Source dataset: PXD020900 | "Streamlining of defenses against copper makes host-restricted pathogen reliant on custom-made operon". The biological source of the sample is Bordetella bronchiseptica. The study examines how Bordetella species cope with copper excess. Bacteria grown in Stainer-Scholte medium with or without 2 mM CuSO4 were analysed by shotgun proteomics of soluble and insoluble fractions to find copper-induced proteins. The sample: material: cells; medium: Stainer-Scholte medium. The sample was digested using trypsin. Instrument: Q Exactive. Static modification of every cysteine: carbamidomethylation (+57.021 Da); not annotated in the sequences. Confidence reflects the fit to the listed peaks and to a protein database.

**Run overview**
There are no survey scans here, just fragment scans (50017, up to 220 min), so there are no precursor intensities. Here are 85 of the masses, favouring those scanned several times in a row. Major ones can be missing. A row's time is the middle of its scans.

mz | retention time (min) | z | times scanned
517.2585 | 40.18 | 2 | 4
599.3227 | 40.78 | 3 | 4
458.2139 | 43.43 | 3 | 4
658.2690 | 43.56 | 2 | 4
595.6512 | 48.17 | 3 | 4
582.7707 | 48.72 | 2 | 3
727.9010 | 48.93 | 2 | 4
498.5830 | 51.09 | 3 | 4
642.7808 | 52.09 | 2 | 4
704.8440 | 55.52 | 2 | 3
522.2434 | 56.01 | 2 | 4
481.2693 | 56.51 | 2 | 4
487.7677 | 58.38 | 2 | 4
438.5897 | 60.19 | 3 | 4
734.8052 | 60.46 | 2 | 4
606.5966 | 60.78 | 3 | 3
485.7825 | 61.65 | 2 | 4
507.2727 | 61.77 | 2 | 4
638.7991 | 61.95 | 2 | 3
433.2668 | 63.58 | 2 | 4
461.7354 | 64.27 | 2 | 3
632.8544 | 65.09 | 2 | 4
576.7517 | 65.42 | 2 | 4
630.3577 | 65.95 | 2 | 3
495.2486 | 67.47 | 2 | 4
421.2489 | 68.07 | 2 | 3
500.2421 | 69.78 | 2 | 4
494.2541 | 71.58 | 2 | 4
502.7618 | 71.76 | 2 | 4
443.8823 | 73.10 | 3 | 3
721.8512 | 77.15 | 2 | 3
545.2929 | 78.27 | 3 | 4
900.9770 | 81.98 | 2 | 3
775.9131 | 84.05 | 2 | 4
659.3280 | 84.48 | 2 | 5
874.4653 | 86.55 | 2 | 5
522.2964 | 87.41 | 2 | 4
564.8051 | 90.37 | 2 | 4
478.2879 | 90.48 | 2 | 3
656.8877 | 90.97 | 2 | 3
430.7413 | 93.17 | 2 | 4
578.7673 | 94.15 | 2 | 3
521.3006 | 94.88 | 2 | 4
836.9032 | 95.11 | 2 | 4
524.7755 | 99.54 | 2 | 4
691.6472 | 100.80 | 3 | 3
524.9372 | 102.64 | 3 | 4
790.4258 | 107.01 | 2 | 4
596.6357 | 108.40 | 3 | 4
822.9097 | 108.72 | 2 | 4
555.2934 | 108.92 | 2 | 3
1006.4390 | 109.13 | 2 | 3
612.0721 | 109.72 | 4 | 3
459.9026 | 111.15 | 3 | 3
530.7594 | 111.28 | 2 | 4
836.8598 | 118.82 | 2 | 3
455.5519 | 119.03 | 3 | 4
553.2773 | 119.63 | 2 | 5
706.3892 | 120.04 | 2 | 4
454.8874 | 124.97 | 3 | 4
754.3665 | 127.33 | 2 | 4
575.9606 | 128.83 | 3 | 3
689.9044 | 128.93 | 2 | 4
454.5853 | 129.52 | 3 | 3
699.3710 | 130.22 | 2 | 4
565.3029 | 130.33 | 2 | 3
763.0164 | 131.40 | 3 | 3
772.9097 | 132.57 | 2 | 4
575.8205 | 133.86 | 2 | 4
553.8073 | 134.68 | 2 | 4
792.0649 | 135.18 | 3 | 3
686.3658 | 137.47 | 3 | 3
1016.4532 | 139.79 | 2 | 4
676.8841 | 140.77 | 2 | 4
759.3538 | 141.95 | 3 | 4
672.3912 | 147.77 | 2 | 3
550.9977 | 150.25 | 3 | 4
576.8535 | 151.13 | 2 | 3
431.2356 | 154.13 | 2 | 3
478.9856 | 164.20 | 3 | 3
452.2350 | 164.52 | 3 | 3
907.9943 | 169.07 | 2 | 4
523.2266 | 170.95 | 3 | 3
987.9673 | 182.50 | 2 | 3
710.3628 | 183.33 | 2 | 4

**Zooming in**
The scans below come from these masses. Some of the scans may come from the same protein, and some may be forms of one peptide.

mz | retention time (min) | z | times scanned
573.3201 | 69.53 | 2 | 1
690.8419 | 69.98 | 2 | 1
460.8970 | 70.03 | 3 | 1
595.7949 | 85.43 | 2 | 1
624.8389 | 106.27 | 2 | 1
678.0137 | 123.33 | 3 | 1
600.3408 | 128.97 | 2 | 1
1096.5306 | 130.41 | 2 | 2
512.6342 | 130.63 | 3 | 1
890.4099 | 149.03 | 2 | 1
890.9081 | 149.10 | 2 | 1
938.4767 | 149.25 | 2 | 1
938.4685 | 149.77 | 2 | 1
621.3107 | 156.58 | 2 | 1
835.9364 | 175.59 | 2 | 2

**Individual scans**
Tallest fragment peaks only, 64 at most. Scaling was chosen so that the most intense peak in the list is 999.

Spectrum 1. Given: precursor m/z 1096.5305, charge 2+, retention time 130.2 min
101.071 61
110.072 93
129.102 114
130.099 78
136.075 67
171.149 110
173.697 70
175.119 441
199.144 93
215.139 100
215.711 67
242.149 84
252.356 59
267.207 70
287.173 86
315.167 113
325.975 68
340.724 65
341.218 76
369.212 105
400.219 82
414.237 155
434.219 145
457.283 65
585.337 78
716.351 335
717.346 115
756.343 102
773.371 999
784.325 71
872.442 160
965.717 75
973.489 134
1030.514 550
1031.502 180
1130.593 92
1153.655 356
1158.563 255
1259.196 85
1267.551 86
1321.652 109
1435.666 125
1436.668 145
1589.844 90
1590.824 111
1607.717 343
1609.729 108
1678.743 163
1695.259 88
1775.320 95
What each peak is: 175.119 y(1) +R | 434.219 y(3) +CV | 716.351 y(6) +PGQ | 773.371 y(7) +G | 872.442 y(8) +V | 973.489 y(9) +T | 1030.514 y(10) +G | 1158.563 y(11) +Q | 1321.652 y(12) +Y | 1435.666 y(13) +N | 1607.717 y(15) +GD | 1678.743 y(16) +A | 199.144 b(2) +VV | 400.219 b(5) +GSG | 756.343 y(7)-NH3 | 171.149 a(2) | 242.149 internal-GLA | 315.167 internal-GSGL | 101.071 imm. Q | 136.075 imm. Y | 1436.668 y(13) 13C
Best match: VVGSGLAGDNYQGTVGPGQCVR isolated at M+1 (prob. 99%)

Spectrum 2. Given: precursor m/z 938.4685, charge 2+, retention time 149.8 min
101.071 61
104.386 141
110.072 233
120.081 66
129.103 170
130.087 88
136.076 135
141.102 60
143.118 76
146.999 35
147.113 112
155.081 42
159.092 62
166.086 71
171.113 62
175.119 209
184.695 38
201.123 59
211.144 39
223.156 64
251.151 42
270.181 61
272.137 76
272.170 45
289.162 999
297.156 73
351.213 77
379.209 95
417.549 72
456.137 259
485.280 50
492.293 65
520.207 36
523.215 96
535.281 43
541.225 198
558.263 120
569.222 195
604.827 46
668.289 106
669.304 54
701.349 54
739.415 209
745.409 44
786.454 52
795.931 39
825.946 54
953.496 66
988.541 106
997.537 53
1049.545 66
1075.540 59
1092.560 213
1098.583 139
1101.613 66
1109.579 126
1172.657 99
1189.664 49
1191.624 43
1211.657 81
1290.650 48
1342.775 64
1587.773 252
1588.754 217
What each peak is: 175.119 y(1) +R | 289.162 y(2) +N | 558.263 y(5) +PGD | 1109.579 y(11) | 604.827 y(12)(2+) +V | 739.415 y(15)(2+) +GIV | 456.137 b(5) | 569.222 b(6) +I | 668.289 b(7) +V | 1587.773 b(17) | 272.137 y(2)-NH3 | 1092.560 y(11)-NH3 | 1191.624 y(12)-NH3 | 541.225 a(6) | 143.118 internal-GI-CO | 155.081 internal-PG | 171.113 internal-GI | 270.181 internal-GIV | 297.156 internal-PAGA | 101.071 imm. Q
Best match: [Gln->pyro-Glu]-QDGDGIVVPAGAVRPGDNR (prob. 90%)

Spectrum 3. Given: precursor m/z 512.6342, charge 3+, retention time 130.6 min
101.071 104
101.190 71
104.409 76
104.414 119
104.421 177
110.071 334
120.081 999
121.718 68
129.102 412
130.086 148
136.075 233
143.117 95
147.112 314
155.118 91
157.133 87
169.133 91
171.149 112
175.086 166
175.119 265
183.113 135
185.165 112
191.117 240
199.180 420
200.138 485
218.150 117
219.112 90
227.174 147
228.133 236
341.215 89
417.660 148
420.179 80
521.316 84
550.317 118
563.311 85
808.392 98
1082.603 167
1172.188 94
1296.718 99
What each peak is: 147.112 y(1) +K | 218.150 y(2) +A | 1082.603 y(12) | 227.174 b(2) +II | 341.215 b(3) +N | 129.102 y(1)-H2O | 130.086 y(1)-NH3 | 200.138 y(2)-H2O | 199.180 a(2) | 110.071 imm. H
Best match: IINIASAHGLVASAAK (prob. 85%)

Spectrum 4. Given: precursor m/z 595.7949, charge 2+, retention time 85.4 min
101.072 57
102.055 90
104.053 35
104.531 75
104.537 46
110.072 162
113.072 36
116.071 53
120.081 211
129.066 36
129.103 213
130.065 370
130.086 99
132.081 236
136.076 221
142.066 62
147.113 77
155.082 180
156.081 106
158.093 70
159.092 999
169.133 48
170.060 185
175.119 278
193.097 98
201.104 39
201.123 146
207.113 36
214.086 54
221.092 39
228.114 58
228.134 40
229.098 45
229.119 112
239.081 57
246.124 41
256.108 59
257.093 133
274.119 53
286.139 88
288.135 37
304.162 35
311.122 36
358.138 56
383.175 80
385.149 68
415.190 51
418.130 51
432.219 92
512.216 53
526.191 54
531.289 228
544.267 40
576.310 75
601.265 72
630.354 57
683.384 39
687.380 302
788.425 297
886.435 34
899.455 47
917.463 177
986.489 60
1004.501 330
What each peak is: 175.119 y(1) +R | 304.162 y(2) +E | 432.219 y(3) +Q | 531.289 y(4) +V | 630.354 y(5) +V | 687.380 y(6) +G | 788.425 y(7) +T | 917.463 y(8) +E | 1004.501 y(9) +S | 274.119 b(2) +WS | 158.093 y(1)-NH3 | 415.190 y(3)-NH3 | 899.455 y(8)-H2O | 986.489 y(9)-H2O | 256.108 b(2)-H2O | 385.149 b(3)-H2O | 246.124 a(2) | 228.134 internal-VQ | 101.072 imm. Q | 102.055 imm. E | 159.092 imm. W
Best match: WSETGVVQER (prob. 99%)

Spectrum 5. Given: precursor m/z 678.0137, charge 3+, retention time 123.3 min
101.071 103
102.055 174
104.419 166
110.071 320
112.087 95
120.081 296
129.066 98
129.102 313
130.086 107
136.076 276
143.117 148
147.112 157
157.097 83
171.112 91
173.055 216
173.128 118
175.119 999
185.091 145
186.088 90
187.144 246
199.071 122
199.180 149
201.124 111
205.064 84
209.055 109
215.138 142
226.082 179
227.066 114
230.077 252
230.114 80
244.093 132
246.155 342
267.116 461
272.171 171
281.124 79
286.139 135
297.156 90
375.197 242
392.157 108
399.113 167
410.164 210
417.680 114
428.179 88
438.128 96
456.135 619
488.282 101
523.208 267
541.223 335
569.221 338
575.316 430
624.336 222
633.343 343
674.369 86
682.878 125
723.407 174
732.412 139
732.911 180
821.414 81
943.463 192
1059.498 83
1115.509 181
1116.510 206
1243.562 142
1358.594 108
Compared with scan 2, the neutral mass is about 156.10 Da heavier. Recurring here: scan 2's b(5), b(6) and y(1). Moved by the same mass, divided by the ion's charge: scan 2's y(12)(2+) to 682.878 (y(13)(2+) here).
What each peak is: 175.119 y(1) +R | 633.343 y(12)(2+) | 682.878 y(13)(2+) +V | 732.412 y(14)(2+) +V | 227.066 b(2) +[Gln->pyro-Glu]-QD | 399.113 b(4) +GD | 456.135 b(5) +G | 569.221 b(6) +I | 624.336 y(12)-H2O(2+) | 674.369 y(13)-NH3(2+) | 723.407 y(14)-H2O(2+) | 209.055 b(2)-H2O | 438.128 b(5)-H2O | 199.071 a(2) | 541.223 a(6) | 230.077 internal-GDG | 286.139 internal-DGI | 297.156 internal-PAGA | 101.071 imm. Q | 112.087 imm. R-NH3 | 732.911 y(14)(2+) 13C
Best match: [Gln->pyro-Glu]-QDGDGIVVPAGAVRPGDNRR (prob. 90%)

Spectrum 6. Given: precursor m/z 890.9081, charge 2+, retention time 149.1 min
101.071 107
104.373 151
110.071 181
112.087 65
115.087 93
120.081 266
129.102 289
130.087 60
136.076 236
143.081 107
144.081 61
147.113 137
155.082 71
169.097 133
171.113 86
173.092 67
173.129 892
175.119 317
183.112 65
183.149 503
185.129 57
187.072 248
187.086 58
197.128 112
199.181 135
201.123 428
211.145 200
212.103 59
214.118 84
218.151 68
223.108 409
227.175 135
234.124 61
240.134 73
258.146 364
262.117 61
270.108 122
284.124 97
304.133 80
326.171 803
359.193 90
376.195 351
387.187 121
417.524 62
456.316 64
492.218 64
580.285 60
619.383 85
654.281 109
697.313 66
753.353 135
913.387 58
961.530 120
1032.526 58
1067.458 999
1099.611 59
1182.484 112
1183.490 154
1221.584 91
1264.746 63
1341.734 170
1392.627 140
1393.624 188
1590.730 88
What each peak is: 175.119 y(1) +R | 376.195 y(3) +SN | 654.281 y(5) +YD | 753.353 y(6) +V | 913.387 y(7) +C | 1067.458 y(9) +PG | 1182.484 y(10) +D | 1392.627 y(12) +PL | 201.123 b(2) +SI | 258.146 b(3) +G | 387.187 b(4) +E | 183.112 b(2)-H2O | 240.134 b(3)-H2O | 173.129 a(2) | 359.193 a(4) | 270.108 internal-DPG | 284.124 internal-GEP | 326.171 internal-PLD | 112.087 imm. R-NH3 | 136.076 imm. Y | 1183.490 y(10) 13C | 1393.624 y(12) 13C
Best match: SIGEPLDPGCVYDSNR isolated at M+2 (prob. 99%)

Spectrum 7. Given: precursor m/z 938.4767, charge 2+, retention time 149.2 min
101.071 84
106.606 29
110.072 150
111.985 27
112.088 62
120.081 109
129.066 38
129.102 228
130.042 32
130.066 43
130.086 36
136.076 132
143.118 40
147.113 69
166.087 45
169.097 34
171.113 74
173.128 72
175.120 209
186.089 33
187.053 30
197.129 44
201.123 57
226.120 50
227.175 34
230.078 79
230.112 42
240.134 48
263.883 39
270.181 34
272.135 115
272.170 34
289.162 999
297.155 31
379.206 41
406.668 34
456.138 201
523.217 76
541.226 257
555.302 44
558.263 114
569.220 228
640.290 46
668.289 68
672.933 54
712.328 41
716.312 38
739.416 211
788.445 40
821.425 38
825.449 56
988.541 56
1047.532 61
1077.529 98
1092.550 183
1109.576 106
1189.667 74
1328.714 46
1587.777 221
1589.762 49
The same precursor as scan 2. Shared peaks include that scan's b(6), b(7), b(17), y(1), y(2), y(5), y(11) and y(15)(2+).
What each peak is: 175.120 y(1) +R | 289.162 y(2) +N | 558.263 y(5) +PGD | 1109.576 y(11) | 739.416 y(15)(2+) | 456.138 b(5) | 569.220 b(6) +I | 668.289 b(7) +V | 1587.777 b(17) | 272.135 y(2)-NH3 | 1092.550 y(11)-NH3 | 541.226 a(6) | 640.290 a(7) | 129.066 internal-AG | 143.118 internal-GI-CO | 169.097 internal-PA | 171.113 internal-GI | 197.129 internal-VP | 226.120 internal-PAG | 230.078 internal-DN | 270.181 internal-GIV | 297.155 internal-PAGA | 101.071 imm. Q | 112.088 imm. R-NH3
Best match: [Gln->pyro-Glu]-QDGDGIVVPAGAVRPGDNR (prob. 90%)

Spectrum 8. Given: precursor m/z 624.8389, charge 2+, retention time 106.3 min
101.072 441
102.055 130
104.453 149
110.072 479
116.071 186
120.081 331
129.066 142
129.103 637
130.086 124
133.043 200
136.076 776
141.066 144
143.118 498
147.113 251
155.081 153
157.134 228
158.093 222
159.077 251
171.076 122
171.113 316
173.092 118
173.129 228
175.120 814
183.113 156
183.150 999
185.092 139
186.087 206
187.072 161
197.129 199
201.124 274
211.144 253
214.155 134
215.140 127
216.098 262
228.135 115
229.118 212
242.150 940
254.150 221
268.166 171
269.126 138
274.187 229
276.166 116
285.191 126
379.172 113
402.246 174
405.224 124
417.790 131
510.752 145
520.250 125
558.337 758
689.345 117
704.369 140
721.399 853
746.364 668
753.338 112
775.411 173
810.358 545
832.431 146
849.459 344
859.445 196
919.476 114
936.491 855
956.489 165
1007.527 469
What each peak is: 175.120 y(1) +R | 274.187 y(2) +V | 402.246 y(3) +Q | 558.337 y(5) +GV | 721.399 y(6) +Y | 849.459 y(7) +Q | 936.491 y(8) +S | 1007.527 y(9) +A | 129.066 b(2) +AG | 242.150 b(3) +L | 158.093 y(1)-NH3 | 704.369 y(6)-NH3 | 832.431 y(7)-NH3 | 101.072 a(2) | 214.155 a(3) | 141.066 internal-AS-H2O | 143.118 internal-GL-CO | 159.077 internal-AS | 171.113 internal-GL | 216.098 internal-SQ | 228.135 internal-VQ | 136.076 imm. Y
Best match: AGLASQYGVQVR (prob. 99%)

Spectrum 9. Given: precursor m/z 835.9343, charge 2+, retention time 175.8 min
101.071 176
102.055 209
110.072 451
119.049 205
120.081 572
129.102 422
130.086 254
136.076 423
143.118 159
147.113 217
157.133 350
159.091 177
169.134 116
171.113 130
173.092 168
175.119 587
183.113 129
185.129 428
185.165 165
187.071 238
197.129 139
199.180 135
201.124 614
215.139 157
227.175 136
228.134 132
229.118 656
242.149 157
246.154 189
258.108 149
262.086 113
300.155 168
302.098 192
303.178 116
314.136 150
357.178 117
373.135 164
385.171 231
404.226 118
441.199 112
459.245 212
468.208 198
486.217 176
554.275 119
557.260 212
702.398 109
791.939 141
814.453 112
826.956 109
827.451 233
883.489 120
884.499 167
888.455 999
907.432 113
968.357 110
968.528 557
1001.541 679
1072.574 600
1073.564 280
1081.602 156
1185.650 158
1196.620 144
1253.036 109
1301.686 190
What each peak is: 175.119 y(1) +R | 303.178 y(3) +AG | 404.226 y(4) +T | 702.398 y(7) +NAL | 888.455 y(9) +GE | 1001.541 y(10) +L | 1072.574 y(11) +A | 1185.650 y(12) +L | 185.129 b(2) +LA | 242.149 b(3) +G | 486.217 b(5) +ED | 468.208 b(5)-H2O | 157.133 a(2) | 258.108 internal-AGE | 300.155 internal-DLA | 302.098 internal-GED | 373.135 internal-AGED | 102.055 imm. E
Best match: LAGEDLALGENALTAGR (prob. 90%)

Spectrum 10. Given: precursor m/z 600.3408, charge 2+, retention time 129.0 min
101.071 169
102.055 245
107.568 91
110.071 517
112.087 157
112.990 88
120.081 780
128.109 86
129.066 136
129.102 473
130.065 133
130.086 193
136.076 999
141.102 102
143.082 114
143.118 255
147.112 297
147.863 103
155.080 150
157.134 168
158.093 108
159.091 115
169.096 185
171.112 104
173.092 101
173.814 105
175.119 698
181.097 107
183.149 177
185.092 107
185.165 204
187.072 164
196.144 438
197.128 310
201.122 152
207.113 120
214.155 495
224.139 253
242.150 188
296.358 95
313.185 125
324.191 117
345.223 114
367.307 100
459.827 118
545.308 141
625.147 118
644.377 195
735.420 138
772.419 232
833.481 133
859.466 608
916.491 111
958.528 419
What each peak is: 175.119 y(1) +R | 345.223 y(3) +LG | 545.308 y(5) +AE | 644.377 y(6) +V | 772.419 y(8) +GA | 859.466 y(9) +S | 958.528 y(10) +V | 242.150 b(2) +QL | 158.093 y(1)-NH3 | 224.139 b(2)-H2O | 324.191 b(3)-NH3 | 101.071 a(1) | 214.155 a(2) | 102.055 imm. E | 112.087 imm. R-NH3
Best match: QLVSGAVAELGR (prob. 99%)

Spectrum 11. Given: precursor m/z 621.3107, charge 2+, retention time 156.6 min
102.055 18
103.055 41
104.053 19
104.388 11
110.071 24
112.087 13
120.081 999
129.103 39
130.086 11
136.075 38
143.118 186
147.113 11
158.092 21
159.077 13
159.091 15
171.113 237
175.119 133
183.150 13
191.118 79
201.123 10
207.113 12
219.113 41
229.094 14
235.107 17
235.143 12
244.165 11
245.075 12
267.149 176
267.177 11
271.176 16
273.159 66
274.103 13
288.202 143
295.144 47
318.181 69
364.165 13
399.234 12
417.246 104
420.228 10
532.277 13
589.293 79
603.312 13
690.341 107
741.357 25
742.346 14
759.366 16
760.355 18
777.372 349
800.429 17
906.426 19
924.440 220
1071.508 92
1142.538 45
What each peak is: 175.119 y(1) +R | 288.202 y(2) +L | 417.246 y(3) +E | 532.277 y(4) +D | 589.293 y(5) +G | 690.341 y(6) +T | 777.372 y(7) +S | 924.440 y(8) +F | 1071.508 y(9) +F | 1142.538 y(10) +A | 171.113 b(2) +VA | 318.181 b(3) +F | 158.092 y(1)-NH3 | 271.176 y(2)-NH3 | 399.234 y(3)-H2O | 759.366 y(7)-H2O | 906.426 y(8)-H2O | 143.118 a(2) | 159.077 internal-TG | 191.118 internal-AF-CO | 207.113 internal-FS-CO | 219.113 internal-AF | 235.107 internal-FS | 245.075 internal-DE | 267.149 internal-FF-CO | 274.103 internal-TGD | 295.144 internal-FF | 102.055 imm. E | 112.087 imm. R-NH3 | 120.081 imm. F
Best match: VAFFSTGDELR (prob. 99%)

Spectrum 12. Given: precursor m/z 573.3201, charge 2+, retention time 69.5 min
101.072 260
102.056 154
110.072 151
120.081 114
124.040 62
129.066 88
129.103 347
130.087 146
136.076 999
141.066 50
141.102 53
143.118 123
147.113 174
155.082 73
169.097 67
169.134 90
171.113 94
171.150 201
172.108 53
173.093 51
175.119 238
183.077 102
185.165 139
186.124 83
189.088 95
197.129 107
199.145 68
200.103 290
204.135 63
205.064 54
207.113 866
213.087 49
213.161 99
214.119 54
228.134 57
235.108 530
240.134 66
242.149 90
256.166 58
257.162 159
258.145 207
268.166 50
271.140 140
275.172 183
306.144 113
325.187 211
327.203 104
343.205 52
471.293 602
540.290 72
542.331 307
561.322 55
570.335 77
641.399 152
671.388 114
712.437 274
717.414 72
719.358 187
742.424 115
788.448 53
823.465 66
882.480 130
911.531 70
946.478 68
What each peak is: 147.113 y(1) +K | 275.172 y(2) +Q | 471.293 y(4) +PV | 542.331 y(5) +A | 641.399 y(6) +V | 712.437 y(7) +A | 911.531 y(9) +AQ | 235.108 b(2) +AY | 306.144 b(3) +A | 129.103 y(1)-H2O | 130.087 y(1)-NH3 | 257.162 y(2)-H2O | 258.145 y(2)-NH3 | 823.465 y(8)-NH3 | 207.113 a(2) | 141.102 internal-AP-CO | 143.118 internal-AV-CO | 169.097 internal-AP | 169.134 internal-PV-CO | 171.113 internal-AV | 172.108 internal-AQ-CO | 197.129 internal-PV | 200.103 internal-AQ | 228.134 internal-VQ | 242.149 internal-AVA | 268.166 internal-VAP | 271.140 internal-AQA | 325.187 internal-PVQ | 101.072 imm. Q | 136.076 imm. Y
Best match: AYAQAVAPVQK (prob. 99%)

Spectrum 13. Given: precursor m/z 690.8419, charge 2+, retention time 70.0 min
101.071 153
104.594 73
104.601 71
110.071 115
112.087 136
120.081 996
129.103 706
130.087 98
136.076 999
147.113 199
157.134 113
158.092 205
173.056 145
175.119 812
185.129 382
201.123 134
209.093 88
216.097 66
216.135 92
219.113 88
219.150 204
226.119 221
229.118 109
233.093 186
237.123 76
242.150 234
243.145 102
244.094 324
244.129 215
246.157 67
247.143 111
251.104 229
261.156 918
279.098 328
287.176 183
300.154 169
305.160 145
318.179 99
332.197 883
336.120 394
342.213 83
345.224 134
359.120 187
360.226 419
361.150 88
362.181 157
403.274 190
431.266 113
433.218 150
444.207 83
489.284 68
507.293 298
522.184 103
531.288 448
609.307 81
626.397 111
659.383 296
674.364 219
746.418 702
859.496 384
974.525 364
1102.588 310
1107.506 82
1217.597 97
What each peak is: 175.119 y(1) +R | 345.224 y(3) +AV | 531.288 y(5) +GE | 659.383 y(6) +K | 746.418 y(7) +S | 859.496 y(8) +L | 974.525 y(9) +D | 1102.588 y(11) +GA | 609.307 y(12)(2+) +D | 279.098 b(2) +YD | 336.120 b(3) +G | 522.184 b(5) +AD | 1107.506 b(11) | 158.092 y(1)-NH3 | 251.104 a(2) | 244.094 internal-DGA | 300.154 internal-ADL | 359.120 internal-DGAD | 112.087 imm. R-NH3 | 136.076 imm. Y
Best match: YDGADLSKGEAVR (prob. 99%)

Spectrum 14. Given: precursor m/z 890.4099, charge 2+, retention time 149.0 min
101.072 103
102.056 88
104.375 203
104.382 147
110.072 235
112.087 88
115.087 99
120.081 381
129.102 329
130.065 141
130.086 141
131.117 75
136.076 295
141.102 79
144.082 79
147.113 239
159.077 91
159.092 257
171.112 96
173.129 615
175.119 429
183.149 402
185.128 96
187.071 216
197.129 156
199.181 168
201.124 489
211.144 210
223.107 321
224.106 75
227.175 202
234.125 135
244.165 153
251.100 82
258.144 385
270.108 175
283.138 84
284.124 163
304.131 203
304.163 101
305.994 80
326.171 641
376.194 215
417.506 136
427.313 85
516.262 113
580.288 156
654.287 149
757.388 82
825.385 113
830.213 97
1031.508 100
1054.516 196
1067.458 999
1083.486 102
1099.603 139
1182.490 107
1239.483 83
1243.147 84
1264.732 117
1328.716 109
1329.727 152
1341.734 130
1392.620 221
What each peak is: 175.119 y(1) +R | 376.194 y(3) +SN | 654.287 y(5) +YD | 1067.458 y(9) | 1182.490 y(10) +D | 1392.620 y(12) +PL | 201.124 b(2) +SI | 258.144 b(3) +G | 173.129 a(2) | 270.108 internal-DPG | 284.124 internal-GEP | 326.171 internal-PLD | 102.056 imm. E | 112.087 imm. R-NH3 | 136.076 imm. Y
Best match: SIGEPLDPGCVYDSNR isolated at M+1 (prob. 99%)

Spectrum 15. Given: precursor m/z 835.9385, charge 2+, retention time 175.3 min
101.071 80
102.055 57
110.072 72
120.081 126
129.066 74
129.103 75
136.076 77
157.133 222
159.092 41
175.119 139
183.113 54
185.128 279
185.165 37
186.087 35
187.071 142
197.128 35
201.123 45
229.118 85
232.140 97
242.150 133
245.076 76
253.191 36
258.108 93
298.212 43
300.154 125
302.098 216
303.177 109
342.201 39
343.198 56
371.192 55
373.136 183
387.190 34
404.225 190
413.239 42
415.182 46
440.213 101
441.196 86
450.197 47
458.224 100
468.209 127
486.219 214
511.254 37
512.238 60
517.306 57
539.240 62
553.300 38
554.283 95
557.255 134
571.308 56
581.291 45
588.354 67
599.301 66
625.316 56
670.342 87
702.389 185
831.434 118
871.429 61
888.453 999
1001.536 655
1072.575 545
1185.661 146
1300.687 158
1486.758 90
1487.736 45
The same precursor as scan 9. Recurring here: that scan's y(1), y(3), y(4), y(7), y(9), y(10), y(11) and y(12).
What each peak is: 175.119 y(1) +R | 232.140 y(2) +G | 303.177 y(3) +A | 404.225 y(4) +T | 517.306 y(5) +L | 702.389 y(7) +NA | 831.434 y(8) +E | 888.453 y(9) +G | 1001.536 y(10) +L | 1072.575 y(11) +A | 1185.661 y(12) +L | 1300.687 y(13) +D | 1486.758 y(15) +GE | 185.128 b(2) +LA | 242.150 b(3) +G | 371.192 b(4) +E | 486.219 b(5) +D | 599.301 b(6) +L | 670.342 b(7) +A | 871.429 y(9)-NH3 | 468.209 b(5)-H2O | 581.291 b(6)-H2O | 157.133 a(2) | 343.198 a(4) | 458.224 a(5) | 571.308 a(6) | 101.071 internal-AG-CO | 129.066 internal-AG | 186.087 internal-NA | 187.071 internal-GE | 201.123 internal-DL-CO | 229.118 internal-DL | 245.076 internal-ED | 258.108 internal-AGE | 298.212 internal-LAL | 300.154 internal-DLA | 302.098 internal-GED | 373.136 internal-AGED | 413.239 internal-DLAL | 415.182 internal-GEDL | 102.055 imm. E
Best match: LAGEDLALGENALTAGR (prob. 99%)

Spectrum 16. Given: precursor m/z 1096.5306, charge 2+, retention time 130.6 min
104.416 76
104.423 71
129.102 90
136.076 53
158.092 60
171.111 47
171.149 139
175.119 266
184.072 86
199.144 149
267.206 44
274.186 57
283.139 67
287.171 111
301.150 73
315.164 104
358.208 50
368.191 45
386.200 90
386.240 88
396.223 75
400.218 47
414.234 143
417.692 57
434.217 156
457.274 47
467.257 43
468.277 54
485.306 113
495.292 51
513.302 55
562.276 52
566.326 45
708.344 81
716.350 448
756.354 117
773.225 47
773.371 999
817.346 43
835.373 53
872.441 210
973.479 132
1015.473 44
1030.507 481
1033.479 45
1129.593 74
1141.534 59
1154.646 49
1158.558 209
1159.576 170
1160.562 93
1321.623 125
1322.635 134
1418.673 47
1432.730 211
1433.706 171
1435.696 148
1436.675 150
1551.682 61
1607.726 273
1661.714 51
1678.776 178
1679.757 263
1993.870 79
What each peak is: 175.119 y(1) +R | 274.186 y(2) +V | 434.217 y(3) +C | 562.276 y(4) +Q | 716.350 y(6) +PG | 773.371 y(7) +G | 872.441 y(8) +V | 973.479 y(9) +T | 1030.507 y(10) +G | 1158.558 y(11) +Q | 1321.623 y(12) +Y | 1607.726 y(15) +GDN | 199.144 b(2) +VV | 400.218 b(5) +GSG | 513.302 b(6) +L | 158.092 y(1)-NH3 | 1141.534 y(11)-NH3 | 1661.714 y(16)-NH3 | 495.292 b(6)-H2O | 566.326 b(7)-H2O | 1015.473 b(11)-H2O | 171.149 a(2) | 485.306 a(6) | 171.111 internal-GL | 283.139 internal-PGQ | 301.150 internal-VGSG | 315.164 internal-GSGL | 386.200 internal-QGTV | 136.076 imm. Y | 1322.635 y(12) 13C
Best match: VVGSGLAGDNYQGTVGPGQCVR isolated at M+1 (prob. 95%); alternatively VVGSGLAGDN[Deamidated]YQGTVGPGQCVR (prob. 5%)
A deamidated peptide is hard to tell from a heavier isotope of the unmodified one.

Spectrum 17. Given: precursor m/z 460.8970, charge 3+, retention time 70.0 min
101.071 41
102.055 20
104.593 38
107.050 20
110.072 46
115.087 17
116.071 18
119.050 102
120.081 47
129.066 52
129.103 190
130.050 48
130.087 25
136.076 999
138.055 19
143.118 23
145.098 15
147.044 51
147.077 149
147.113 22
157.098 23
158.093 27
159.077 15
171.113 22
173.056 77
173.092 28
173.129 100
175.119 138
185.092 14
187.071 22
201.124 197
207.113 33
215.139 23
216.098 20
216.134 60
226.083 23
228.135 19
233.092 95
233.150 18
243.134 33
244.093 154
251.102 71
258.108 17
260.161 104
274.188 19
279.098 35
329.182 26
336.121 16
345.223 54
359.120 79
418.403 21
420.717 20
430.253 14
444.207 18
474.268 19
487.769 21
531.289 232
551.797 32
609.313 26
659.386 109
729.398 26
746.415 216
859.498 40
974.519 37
The same neutral mass as scan 13, at another charge and at about the same time. Shared peaks include scan 13's y(1), y(3), y(5), y(6), y(7), y(8), y(9) and y(12)(2+).
What each peak is: 175.119 y(1) +R | 274.188 y(2) +V | 345.223 y(3) +A | 474.268 y(4) +E | 531.289 y(5) +G | 659.386 y(6) +K | 746.415 y(7) +S | 859.498 y(8) +L | 430.253 y(8)(2+) | 974.519 y(9) +D | 487.769 y(9)(2+) | 551.797 y(11)(2+) +GA | 609.313 y(12)(2+) +D | 279.098 b(2) +YD | 336.121 b(3) +G | 158.093 y(1)-NH3 | 729.398 y(7)-NH3 | 251.102 a(2) | 101.071 internal-GA-CO | 129.066 internal-GA | 143.118 internal-AV-CO | 159.077 internal-AD-CO | 171.113 internal-AV | 173.056 internal-DG | 173.129 internal-LS-CO | 187.071 internal-AD | 201.124 internal-LS | 216.134 internal-SK | 244.093 internal-DGA | 258.108 internal-GEA | 359.120 internal-DGAD | 102.055 imm. E | 136.076 imm. Y
Best match: YDGADLSKGEAVR (prob. 99%)

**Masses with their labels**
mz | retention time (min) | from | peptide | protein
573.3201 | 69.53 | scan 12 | AYAQAVAPVQK | SAM-dependent methyltransferase (A0A0H3LHU0)
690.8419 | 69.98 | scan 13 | YDGADLSKGEAVR | 3-hydroxybutyrate dehydrogenase (A0ABR4RLA8)
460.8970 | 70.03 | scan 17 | YDGADLSKGEAVR | 3-hydroxybutyrate dehydrogenase (A0ABR4RLA8)
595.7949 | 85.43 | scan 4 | WSETGVVQER | SAM-dependent methyltransferase (A0A0H3LHU0)
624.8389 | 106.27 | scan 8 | AGLASQYGVQVR | 3-hydroxybutyrate dehydrogenase (A0ABR4RLA8)
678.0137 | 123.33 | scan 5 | [Gln->pyro-Glu]-QDGDGIVVPAGAVRPGDNRR | Molybdopterin molybdenumtransferase (A0ABR4RCQ9)
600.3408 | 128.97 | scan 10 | QLVSGAVAELGR | 3-hydroxybutyrate dehydrogenase (A0ABR4RLA8)
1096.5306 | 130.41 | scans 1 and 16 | VVGSGLAGDNYQGTVGPGQCVR isolated at M+1 | Molybdopterin molybdenumtransferase (A0ABR4RCQ9)
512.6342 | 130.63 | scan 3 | IINIASAHGLVASAAK | 3-hydroxybutyrate dehydrogenase (A0ABR4RLA8)
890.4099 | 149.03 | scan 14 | SIGEPLDPGCVYDSNR isolated at M+1 | Molybdopterin molybdenumtransferase (A0ABR4RCQ9)
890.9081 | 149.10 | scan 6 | SIGEPLDPGCVYDSNR isolated at M+2 | Molybdopterin molybdenumtransferase (A0ABR4RCQ9)
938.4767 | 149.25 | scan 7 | [Gln->pyro-Glu]-QDGDGIVVPAGAVRPGDNR | Molybdopterin molybdenumtransferase (A0ABR4RCQ9)
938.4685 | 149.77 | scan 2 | [Gln->pyro-Glu]-QDGDGIVVPAGAVRPGDNR | Molybdopterin molybdenumtransferase (A0ABR4RCQ9)
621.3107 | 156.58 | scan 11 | VAFFSTGDELR | Molybdopterin molybdenumtransferase (A0ABR4RCQ9)
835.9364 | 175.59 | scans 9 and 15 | LAGEDLALGENALTAGR | Molybdopterin molybdenumtransferase (A0ABR4RCQ9)

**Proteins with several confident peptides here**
- Scans 1, 2, 5, 6, 7, 9, 11, 14, 15 and 16: 6 peptides of Molybdopterin molybdenumtransferase (L490_1919, A0ABR4RCQ9). These scans cover residues 94-115, 137-173 and 199-225 of its 430 residues.
- Scans 3, 8, 10, 13 and 17: 4 peptides of 3-hydroxybutyrate dehydrogenase (L490_3675, A0ABR4RLA8). These scans cover residues 47-83 and 137-152 of its 260 residues.
- Scans 4 and 12: 2 peptides of SAM-dependent methyltransferase (BB0208, A0A0H3LHU0). These scans cover residues 213-222 and 373-383 of its 419 residues.